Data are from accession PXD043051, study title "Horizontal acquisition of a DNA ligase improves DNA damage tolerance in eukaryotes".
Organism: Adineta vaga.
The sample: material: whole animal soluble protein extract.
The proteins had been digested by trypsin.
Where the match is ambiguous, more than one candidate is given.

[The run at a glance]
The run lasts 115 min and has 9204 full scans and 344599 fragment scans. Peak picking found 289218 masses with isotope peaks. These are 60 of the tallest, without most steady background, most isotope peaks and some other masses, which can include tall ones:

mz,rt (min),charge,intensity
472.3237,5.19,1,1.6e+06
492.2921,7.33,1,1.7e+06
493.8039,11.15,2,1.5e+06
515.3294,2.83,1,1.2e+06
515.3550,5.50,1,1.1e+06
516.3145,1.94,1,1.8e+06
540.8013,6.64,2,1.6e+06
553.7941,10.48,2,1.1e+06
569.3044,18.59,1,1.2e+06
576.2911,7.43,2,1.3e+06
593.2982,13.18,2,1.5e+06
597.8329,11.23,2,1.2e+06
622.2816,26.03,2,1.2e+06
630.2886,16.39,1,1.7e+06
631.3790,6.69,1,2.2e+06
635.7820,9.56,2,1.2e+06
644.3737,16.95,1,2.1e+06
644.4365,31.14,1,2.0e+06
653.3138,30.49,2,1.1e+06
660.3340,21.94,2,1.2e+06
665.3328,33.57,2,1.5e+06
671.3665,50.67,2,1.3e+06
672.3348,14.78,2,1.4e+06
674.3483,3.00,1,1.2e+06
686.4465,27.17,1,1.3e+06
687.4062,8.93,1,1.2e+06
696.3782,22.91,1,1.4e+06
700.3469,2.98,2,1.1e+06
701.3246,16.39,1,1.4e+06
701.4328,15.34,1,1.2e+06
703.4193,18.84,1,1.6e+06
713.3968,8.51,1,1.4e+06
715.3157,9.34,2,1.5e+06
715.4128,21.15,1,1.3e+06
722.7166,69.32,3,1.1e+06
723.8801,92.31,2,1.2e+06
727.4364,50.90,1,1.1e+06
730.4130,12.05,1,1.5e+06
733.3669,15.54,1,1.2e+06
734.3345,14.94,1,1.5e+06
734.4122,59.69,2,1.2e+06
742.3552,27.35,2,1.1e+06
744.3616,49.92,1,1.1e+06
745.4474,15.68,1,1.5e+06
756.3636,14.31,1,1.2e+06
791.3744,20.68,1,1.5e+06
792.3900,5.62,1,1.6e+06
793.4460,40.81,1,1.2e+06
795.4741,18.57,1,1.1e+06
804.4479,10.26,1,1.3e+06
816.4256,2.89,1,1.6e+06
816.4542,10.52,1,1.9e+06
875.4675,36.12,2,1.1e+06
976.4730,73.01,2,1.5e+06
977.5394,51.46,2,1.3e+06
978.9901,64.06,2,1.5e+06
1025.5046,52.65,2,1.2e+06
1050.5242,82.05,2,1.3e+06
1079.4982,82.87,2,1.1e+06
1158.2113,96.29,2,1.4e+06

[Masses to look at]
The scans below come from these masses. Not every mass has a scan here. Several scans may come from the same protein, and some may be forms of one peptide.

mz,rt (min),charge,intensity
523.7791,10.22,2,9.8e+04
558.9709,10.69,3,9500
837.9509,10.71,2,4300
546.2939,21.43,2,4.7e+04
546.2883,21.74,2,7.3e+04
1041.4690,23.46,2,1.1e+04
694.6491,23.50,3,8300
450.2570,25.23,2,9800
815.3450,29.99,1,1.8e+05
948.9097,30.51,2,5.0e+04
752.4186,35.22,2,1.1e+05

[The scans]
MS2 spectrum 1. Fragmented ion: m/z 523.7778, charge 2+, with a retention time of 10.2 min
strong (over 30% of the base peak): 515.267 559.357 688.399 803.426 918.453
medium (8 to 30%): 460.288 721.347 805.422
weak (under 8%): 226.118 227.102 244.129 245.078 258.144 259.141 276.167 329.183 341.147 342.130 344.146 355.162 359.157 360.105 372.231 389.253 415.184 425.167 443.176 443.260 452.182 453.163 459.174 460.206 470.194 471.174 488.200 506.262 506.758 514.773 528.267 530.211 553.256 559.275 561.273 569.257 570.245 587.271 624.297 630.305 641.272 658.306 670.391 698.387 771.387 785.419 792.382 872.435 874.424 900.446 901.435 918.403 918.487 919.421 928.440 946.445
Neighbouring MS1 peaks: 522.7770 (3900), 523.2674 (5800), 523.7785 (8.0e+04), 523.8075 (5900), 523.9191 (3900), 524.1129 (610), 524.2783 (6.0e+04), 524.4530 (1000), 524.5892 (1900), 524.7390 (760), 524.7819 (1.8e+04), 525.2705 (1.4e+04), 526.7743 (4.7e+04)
Match: KDDEVAITR
Confidence: almost certain, 99%
Source protein: Ribosomal protein L26 (B3G4T2, Adineta vaga)
Annotation: 226.118 = b2-H2O; 227.102 = b2-NH3; 244.129 = b2; 245.078 = DE internal; 259.141 = y2-NH3; 276.167 = y2; 341.147 = b3-H2O; 342.130 = b3-NH3; 344.146 = DEV internal; 359.157 = b3; 360.105 = DDE internal; 389.253 = y3; 415.184 = DEVA internal; 443.260 = y4-NH3; 459.174 = DDEV internal; 460.206 = a4; 460.288 = y4; 470.194 = b4-H2O; 471.174 = b4-NH3; 488.200 = b4; 514.773 = prec-H2O(2+); 515.267 = prec-NH3(2+); 559.275 = a5; 559.357 = y5; 569.257 = b5-H2O; 570.245 = b5-NH3; 587.271 = b5; 641.272 = b6-NH3; 658.306 = b6; 670.391 = y6-H2O; 688.399 = y6; 771.387 = b7; 785.419 = y7-H2O; 803.426 = y7; 872.435 = b8; 900.446 = y8-H2O; 901.435 = y8-NH3; 918.453 = y8

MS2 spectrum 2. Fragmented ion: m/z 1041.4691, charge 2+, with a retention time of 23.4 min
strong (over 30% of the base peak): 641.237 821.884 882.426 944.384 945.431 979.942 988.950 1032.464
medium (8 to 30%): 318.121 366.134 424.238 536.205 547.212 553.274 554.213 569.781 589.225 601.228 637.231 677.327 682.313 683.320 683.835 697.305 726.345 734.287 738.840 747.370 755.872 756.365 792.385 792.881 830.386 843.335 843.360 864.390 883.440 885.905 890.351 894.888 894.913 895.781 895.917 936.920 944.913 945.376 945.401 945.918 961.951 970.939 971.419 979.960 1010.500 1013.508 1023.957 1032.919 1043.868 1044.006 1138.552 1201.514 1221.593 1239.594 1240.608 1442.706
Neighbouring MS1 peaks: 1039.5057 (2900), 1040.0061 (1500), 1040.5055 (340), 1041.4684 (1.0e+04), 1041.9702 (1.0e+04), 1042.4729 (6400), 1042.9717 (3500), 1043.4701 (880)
Match: GKHTEESIQQTTTSMETSS
Confidence: almost certain, 99%
Source protein: Ribosomal protein L26 (B3G4T2, Adineta vaga)
Annotation: 424.238 = b4; 536.205 = y5-H2O; 553.274 = b5; 554.213 = y5; 569.781 = b10(2+); 641.237 = y6; 682.313 = b6; 755.872 = b14-H2O(2+); 756.365 = b14-NH3(2+); 821.884 = b15-NH3(2+); 830.386 = b15(2+); 843.335 = y8; 882.426 = b8; 885.905 = b16-H2O(2+); 894.913 = b16(2+); 936.920 = b17-NH3(2+); 944.384 = y9; 945.431 = b17(2+); 979.942 = b18-H2O(2+); 988.950 = b18(2+); 1010.500 = b9; 1032.464 = prec-H2O(2+); 1138.552 = b10; 1221.593 = b11-H2O; 1239.594 = b11

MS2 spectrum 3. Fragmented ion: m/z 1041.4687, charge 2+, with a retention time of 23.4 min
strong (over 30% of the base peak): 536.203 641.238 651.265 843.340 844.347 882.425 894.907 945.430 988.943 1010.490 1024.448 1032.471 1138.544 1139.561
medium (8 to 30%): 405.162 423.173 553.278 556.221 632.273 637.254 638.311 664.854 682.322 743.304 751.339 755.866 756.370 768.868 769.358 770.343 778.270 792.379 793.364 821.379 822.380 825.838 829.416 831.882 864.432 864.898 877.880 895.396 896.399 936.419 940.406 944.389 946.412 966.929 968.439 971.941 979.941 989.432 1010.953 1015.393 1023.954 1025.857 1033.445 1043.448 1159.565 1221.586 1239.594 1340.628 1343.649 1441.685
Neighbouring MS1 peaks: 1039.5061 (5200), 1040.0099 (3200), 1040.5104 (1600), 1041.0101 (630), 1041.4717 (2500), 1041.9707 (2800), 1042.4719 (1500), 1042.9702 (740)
The same precursor as scan 2 and at about the same time. Recurring here: that scan's b10, b11, b16(2+), b17(2+), b18(2+), y6, y8 and y9.
Match: GKHTEESIQQTTTSMETSS
Confidence: almost certain, 99%
Source protein: Ribosomal protein L26 (B3G4T2, Adineta vaga)
Annotation: 405.162 = y4-H2O; 423.173 = y4; 536.203 = y5-H2O; 553.278 = b5; 641.238 = y6; 682.322 = b6; 751.339 = b7-H2O; 755.866 = b14-H2O(2+); 756.370 = b14-H2O(2+) isotope; 769.358 = b7; 821.379 = b15-H2O(2+); 843.340 = y8; 864.432 = b8-H2O; 882.425 = b8; 894.907 = b16(2+); 936.419 = b17-H2O(2+); 940.406 = y17-NH3(2+); 944.389 = y9; 945.430 = b17(2+); 979.941 = b18-H2O(2+); 988.943 = b18(2+); 1010.490 = b9; 1032.471 = prec-H2O(2+); 1138.544 = b10; 1221.586 = b11-H2O; 1239.594 = b11; 1340.628 = b12; 1441.685 = b13

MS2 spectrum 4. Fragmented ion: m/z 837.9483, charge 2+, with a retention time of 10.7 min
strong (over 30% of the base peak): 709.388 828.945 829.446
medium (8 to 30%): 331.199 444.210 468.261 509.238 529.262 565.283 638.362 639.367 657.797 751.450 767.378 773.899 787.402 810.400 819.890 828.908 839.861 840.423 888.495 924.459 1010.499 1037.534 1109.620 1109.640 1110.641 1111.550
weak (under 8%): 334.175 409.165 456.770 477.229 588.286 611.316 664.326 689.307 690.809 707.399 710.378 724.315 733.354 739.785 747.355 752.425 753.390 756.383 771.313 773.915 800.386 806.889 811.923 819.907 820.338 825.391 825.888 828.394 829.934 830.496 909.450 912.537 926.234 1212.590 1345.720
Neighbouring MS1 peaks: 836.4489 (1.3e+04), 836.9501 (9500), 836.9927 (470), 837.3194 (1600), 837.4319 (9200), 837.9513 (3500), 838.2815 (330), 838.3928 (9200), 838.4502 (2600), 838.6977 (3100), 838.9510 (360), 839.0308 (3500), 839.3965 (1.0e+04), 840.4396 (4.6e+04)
Match: EKANGSTVHIGIHPSK
Confidence: highly likely, 90%
Source protein: Ribosomal protein L26 (B3G4T2, Adineta vaga)
Annotation: 331.199 = y3; 468.261 = y4; 638.362 = y6; 709.388 = y14(2+); 751.450 = y7; 756.383 = b15-NH3(2+); 787.402 = b8; 828.945 = prec-H2O(2+); 829.446 = prec-NH3(2+); 888.495 = y8; 924.459 = b9; 1037.534 = b10

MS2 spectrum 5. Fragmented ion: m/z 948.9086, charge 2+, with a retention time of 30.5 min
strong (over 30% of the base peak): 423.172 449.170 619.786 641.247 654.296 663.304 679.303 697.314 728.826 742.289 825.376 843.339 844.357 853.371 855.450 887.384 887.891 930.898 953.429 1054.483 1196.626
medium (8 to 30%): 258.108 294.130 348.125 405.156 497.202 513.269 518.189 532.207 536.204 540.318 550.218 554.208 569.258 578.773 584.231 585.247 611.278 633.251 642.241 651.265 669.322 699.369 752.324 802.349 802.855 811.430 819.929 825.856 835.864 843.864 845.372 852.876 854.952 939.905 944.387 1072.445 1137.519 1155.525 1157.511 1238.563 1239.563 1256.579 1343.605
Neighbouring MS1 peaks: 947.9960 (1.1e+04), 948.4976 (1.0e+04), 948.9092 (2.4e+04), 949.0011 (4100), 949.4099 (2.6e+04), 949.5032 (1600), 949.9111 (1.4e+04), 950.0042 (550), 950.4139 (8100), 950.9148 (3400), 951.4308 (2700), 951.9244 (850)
Relative to scan 3, this peptide measures about 185.12 Da lighter. Recurring here: scan 3's y4, y6, y8 and y9. Moved by the same mass: that scan's b6 to 497.202 (b4 here), b7 to 584.231 (b5 here), b8 to 697.314 (b6 here), b9 to 825.376 (b7 here), b10 to 953.429 (b8 here).
Match: HTEESIQQTTTSMETSS
Confidence: almost certain, 99%
Source protein: Ribosomal protein L26 (B3G4T2, Adineta vaga)
Annotation: 294.130 = y3; 348.125 = SME internal; 405.156 = y4-H2O; 423.172 = y4; 449.170 = TSME internal; 497.202 = b4; 536.204 = y5-H2O; 554.208 = y5; 569.258 = b10-H2O(2+); 584.231 = b5; 619.786 = b11-H2O(2+); 641.247 = y6; 663.304 = b12-H2O(2+); 669.322 = a6; 679.303 = b6-H2O; 697.314 = b6; 728.826 = b13-H2O(2+); 742.289 = y7; 802.349 = b14(2+); 802.855 = b14(2+) isotope; 825.376 = b7; 843.339 = y8; 843.864 = b15-H2O(2+); 844.357 = b15-NH3(2+); 852.876 = b15(2+); 853.371 = b15(2+) isotope; 887.384 = b16-H2O(2+); 887.891 = b16-H2O(2+) isotope; 939.905 = prec-H2O(2+); 944.387 = y9; 953.429 = b8; 1054.483 = b9; 1072.445 = y10; 1137.519 = b10-H2O; 1155.525 = b10; 1238.563 = b11-H2O; 1239.563 = b11-NH3; 1256.579 = b11; 1343.605 = b12

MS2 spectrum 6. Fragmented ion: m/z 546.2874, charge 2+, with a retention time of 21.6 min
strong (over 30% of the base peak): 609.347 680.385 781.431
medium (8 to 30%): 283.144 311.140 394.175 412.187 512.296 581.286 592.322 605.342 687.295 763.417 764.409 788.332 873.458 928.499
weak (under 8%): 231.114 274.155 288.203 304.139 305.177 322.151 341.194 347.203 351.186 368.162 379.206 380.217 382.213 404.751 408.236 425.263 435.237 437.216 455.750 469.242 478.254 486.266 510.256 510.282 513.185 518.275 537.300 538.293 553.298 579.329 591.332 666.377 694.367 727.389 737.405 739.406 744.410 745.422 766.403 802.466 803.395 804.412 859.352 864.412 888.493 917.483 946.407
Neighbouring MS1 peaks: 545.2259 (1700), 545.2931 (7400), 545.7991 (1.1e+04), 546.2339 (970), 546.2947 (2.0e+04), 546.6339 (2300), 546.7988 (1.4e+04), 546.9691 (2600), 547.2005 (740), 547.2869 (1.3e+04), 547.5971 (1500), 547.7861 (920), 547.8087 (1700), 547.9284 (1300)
Match: YFTAPSHIR
Confidence: almost certain, 99%
Source protein: Ribosomal protein L26 (B3G4T2, Adineta vaga)
Annotation: 283.144 = a2; 288.203 = y2; 304.139 = PSH-H2O internal; 305.177 = y5(2+); 311.140 = b2; 322.151 = PSH internal; 382.213 = y7-H2O(2+); 394.175 = b3-H2O; 408.236 = y3-NH3; 412.187 = b3; 425.263 = y3; 435.237 = PSHI internal; 455.750 = y8-H2O(2+); 512.296 = y4; 591.332 = y5-H2O; 592.322 = y5-NH3; 609.347 = y5; 680.385 = y6; 763.417 = y7-H2O; 764.409 = y7-NH3; 781.431 = y7; 928.499 = y8
Probably mixed in: HAGLMAISATGEGC[Carbamidomethyl]HK (3+, m/z 547.26): 379.206 = b4; 581.286 = b6; 694.367 = b7; 788.332 = y7; 946.407 = y9

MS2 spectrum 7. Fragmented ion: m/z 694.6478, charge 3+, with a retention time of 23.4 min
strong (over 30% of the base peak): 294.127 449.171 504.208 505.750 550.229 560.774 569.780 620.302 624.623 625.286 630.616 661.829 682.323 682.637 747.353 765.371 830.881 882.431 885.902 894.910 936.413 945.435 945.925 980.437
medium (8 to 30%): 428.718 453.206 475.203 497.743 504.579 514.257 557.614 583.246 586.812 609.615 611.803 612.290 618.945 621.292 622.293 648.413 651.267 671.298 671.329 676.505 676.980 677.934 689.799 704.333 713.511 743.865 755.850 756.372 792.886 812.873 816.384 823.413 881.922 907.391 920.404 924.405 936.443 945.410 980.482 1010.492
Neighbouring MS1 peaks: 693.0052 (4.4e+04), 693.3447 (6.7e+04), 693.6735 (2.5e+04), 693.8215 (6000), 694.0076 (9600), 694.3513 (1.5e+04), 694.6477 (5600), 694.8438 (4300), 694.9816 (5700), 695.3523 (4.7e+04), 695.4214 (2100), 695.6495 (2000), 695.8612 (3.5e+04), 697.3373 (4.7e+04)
The same neutral mass as scan 3, in a different charge state and at about the same time. The peaks in common include scan 3's b6, b8, b9, b16(2+) and b17(2+).
Match: GKHTEESIQQTTTSMETSS
Confidence: highly likely, 90%
Source protein: Ribosomal protein L26 (B3G4T2, Adineta vaga)
Annotation: 294.127 = y3; 449.171 = TSME internal; 505.750 = b9(2+); 560.774 = b10-H2O(2+); 569.780 = b10(2+); 620.302 = b11(2+); 661.829 = b12-H2O(2+); 682.323 = b6; 882.431 = b8; 885.902 = b16-H2O(2+); 894.910 = b16(2+); 945.435 = b17(2+); 980.437 = b18-NH3(2+); 1010.492 = b9

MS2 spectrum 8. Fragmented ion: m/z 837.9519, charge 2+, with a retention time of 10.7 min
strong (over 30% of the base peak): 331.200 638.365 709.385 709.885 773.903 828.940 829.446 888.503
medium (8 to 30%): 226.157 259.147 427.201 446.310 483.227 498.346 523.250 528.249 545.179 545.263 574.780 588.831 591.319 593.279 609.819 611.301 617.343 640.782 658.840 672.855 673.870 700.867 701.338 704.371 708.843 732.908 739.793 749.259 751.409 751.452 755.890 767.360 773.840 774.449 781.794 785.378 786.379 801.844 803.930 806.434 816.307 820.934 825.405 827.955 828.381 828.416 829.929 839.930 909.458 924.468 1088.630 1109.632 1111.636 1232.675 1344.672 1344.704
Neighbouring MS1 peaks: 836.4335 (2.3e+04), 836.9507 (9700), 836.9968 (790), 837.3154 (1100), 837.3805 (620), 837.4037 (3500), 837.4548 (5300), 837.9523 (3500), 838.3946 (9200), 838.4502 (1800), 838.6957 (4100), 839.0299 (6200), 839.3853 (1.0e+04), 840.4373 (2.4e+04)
The same precursor as scan 4 and at about the same time. Shared peaks include scan 4's b9, y3, y6, y7, y8 and y14(2+).
Match: EKANGSTVHIGIHPSK
Confidence: highly likely, 85%
Alternative assignments: KEANGSTVHIGIHPSK (less likely, 10%)
The peaks leave doubt about the order of one residue pair.
Source protein: Ribosomal protein L26 (B3G4T2, Adineta vaga)
Annotation for the first candidate: 331.200 = y3; 483.227 = b5-NH3; 638.365 = y6; 672.855 = b13(2+); 673.870 = y13(2+); 700.867 = y14-NH3(2+); 709.385 = y14(2+); 709.885 = y14(2+) isotope; 751.452 = y7; 755.890 = b15-H2O(2+); 828.940 = prec-H2O(2+); 829.446 = prec-NH3(2+); 888.503 = y8; 924.468 = b9; 1088.630 = y10; 1232.675 = y12; 1344.704 = b13

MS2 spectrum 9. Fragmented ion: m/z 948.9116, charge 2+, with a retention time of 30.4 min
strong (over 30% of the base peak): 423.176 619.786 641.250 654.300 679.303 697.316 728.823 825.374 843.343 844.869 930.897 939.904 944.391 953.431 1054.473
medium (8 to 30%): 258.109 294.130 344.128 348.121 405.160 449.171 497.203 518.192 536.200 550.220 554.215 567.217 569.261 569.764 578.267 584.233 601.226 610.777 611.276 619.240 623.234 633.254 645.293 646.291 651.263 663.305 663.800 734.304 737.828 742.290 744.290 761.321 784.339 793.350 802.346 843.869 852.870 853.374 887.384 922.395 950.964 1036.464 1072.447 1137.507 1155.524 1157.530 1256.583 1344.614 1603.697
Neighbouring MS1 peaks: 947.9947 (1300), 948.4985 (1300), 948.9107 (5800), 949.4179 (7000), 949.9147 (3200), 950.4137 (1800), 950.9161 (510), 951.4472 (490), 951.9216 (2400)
Same precursor as scan 5 and at about the same time. The peaks in common include scan 5's y3, y4, y5, y6, y7, y8, y9 and y10.
Match: HTEESIQQTTTSMETSS
Confidence: almost certain, 99%
Source protein: Ribosomal protein L26 (B3G4T2, Adineta vaga)
Annotation: 294.130 = y3; 348.121 = SME internal; 405.160 = y4-H2O; 423.176 = y4; 449.171 = TSME internal; 497.203 = b4; 536.200 = y5-H2O; 554.215 = y5; 569.261 = b10-H2O(2+); 569.764 = b10-NH3(2+); 578.267 = b10(2+); 584.233 = b5; 619.786 = b11-H2O(2+); 623.234 = y6-H2O; 641.250 = y6; 663.305 = b12-H2O(2+); 663.800 = b12-NH3(2+); 679.303 = b6-H2O; 697.316 = b6; 728.823 = b13-H2O(2+); 737.828 = b13(2+); 742.290 = y7; 793.350 = b14-H2O(2+); 802.346 = b14(2+); 825.374 = b7; 843.343 = y8; 843.869 = b15-H2O(2+); 852.870 = b15(2+); 853.374 = b15(2+) isotope; 887.384 = b16-H2O(2+); 939.904 = prec-H2O(2+); 944.391 = y9; 953.431 = b8; 1036.464 = b9-H2O; 1054.473 = b9; 1072.447 = y10; 1137.507 = b10-H2O; 1155.524 = b10; 1256.583 = b11; 1603.697 = b14

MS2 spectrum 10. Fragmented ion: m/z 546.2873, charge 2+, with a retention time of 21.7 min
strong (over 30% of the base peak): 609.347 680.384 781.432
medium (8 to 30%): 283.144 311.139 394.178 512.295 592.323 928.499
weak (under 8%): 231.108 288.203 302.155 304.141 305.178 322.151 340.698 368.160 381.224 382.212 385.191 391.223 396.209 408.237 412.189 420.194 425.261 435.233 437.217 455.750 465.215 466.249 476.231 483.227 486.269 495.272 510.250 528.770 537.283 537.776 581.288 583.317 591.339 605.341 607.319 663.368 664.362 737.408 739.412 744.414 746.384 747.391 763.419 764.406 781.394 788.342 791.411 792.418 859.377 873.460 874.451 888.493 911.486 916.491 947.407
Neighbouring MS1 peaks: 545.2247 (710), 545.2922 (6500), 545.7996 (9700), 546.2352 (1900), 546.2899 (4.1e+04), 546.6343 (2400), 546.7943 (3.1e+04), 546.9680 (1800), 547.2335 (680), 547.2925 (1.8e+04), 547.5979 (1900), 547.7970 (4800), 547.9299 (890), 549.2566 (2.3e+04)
Same precursor as scan 6 and at about the same time. Recurring here: that scan's y2, y3, y4, y5, y5(2+), y6, y7 and y8.
Match: YFTAPSHIR
Confidence: almost certain, 99%
Source protein: Ribosomal protein L26 (B3G4T2, Adineta vaga)
Annotation: 283.144 = a2; 288.203 = y2; 304.141 = PSH-H2O internal; 305.178 = y5(2+); 311.139 = b2; 322.151 = PSH internal; 340.698 = y6(2+); 382.212 = y7-H2O(2+); 391.223 = y7(2+); 394.178 = b3-H2O; 408.237 = y3-NH3; 412.189 = b3; 425.261 = y3; 435.233 = PSHI internal; 455.750 = y8-H2O(2+); 465.215 = b4-H2O; 483.227 = b4; 495.272 = y4-NH3; 512.295 = y4; 537.283 = prec-H2O(2+); 537.776 = prec-NH3(2+); 591.339 = y5-H2O; 592.323 = y5-NH3; 609.347 = y5; 663.368 = y6-NH3; 680.384 = y6; 763.419 = y7-H2O; 764.406 = y7-NH3; 781.432 = y7; 911.486 = y8-NH3; 928.499 = y8

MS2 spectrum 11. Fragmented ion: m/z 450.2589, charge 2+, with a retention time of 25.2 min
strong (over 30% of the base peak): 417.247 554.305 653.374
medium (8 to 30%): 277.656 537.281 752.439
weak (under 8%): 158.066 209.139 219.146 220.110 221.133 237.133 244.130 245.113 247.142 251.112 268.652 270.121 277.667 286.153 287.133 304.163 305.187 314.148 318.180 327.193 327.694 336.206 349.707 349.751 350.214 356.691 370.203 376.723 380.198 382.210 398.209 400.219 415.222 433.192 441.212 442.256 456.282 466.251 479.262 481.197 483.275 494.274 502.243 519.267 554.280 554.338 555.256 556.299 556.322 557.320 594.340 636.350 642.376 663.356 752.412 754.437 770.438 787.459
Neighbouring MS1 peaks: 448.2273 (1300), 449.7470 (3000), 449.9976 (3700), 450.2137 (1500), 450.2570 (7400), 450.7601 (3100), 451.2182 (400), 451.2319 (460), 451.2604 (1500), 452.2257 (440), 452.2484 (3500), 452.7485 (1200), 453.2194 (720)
Match: FVVHIER
Confidence: almost certain, 99%
Source protein: Ribosomal protein L26 (B3G4T2, Adineta vaga)
Annotation: 209.139 = VH-CO internal; 219.146 = a2; 237.133 = VH internal; 247.142 = b2; 268.652 = y4-H2O(2+); 277.656 = y4(2+); 286.153 = y2-H2O; 287.133 = y2-NH3; 304.163 = y2; 318.180 = y5-H2O(2+); 327.193 = y5(2+); 336.206 = VVH internal; 376.723 = y6(2+); 400.219 = y3-NH3; 417.247 = y3; 479.262 = VHIE internal; 483.275 = b4; 537.281 = y4-NH3; 554.305 = y4; 636.350 = y5-NH3; 653.374 = y5; 752.439 = y6

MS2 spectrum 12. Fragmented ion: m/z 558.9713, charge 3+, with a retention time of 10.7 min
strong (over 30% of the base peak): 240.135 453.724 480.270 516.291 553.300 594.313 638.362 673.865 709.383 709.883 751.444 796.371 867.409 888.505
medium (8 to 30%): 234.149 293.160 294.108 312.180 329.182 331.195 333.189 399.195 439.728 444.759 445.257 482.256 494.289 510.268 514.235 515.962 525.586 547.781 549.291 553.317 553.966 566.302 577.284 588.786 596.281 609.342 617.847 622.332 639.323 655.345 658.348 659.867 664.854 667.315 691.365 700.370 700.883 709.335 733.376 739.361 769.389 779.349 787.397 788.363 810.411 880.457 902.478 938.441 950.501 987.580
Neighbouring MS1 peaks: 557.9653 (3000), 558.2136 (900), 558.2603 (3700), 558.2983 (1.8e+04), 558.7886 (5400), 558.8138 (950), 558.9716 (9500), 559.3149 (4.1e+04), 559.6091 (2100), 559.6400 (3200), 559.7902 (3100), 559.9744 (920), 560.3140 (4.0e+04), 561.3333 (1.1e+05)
Same neutral mass as scan 8, in a different charge state and at about the same time. The peaks in common include scan 8's y3, y6, y7, y8, y13(2+) and y14(2+).
Match: EKANGSTVHIGIHPSK
Confidence: almost certain, 99%
Source protein: Ribosomal protein L26 (B3G4T2, Adineta vaga)
Annotation: 234.149 = y2; 240.135 = b2-H2O; 329.182 = b3; 331.195 = y3; 444.759 = y8(2+); 453.724 = b9-H2O(2+); 494.289 = y9(2+); 510.268 = b10-H2O(2+); 547.781 = b11(2+); 553.300 = prec-NH3(3+); 638.362 = y6; 664.854 = y13-H2O(2+); 673.865 = y13(2+); 700.370 = y14-H2O(2+); 709.383 = y14(2+); 751.444 = y7; 769.389 = b8-H2O; 787.397 = b8; 888.505 = y8; 987.580 = y9

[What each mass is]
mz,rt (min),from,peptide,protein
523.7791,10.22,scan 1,KDDEVAITR,Ribosomal protein L26 (B3G4T2)
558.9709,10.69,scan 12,EKANGSTVHIGIHPSK,Ribosomal protein L26 (B3G4T2)
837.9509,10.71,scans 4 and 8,EKANGSTVHIGIHPSK,Ribosomal protein L26 (B3G4T2)
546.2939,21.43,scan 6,YFTAPSHIR,Ribosomal protein L26 (B3G4T2)
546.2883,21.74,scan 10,YFTAPSHIR,Ribosomal protein L26 (B3G4T2)
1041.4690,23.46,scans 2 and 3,GKHTEESIQQTTTSMETSS,Ribosomal protein L26 (B3G4T2)
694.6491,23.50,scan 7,GKHTEESIQQTTTSMETSS,Ribosomal protein L26 (B3G4T2)
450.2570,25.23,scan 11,FVVHIER,Ribosomal protein L26 (B3G4T2)
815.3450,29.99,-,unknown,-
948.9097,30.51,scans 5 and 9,HTEESIQQTTTSMETSS,Ribosomal protein L26 (B3G4T2)
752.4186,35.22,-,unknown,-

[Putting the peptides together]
- Scans 1, 2, 3, 4, 5, 6, 7, 8, 9, 10, 11 and 12: 6 peptides of Ribosomal protein L26 (B3G4T2, Adineta vaga). These scans cover residues 18-26, 51-59, 78-84, 88-103 and 131-149 of its 149 residues.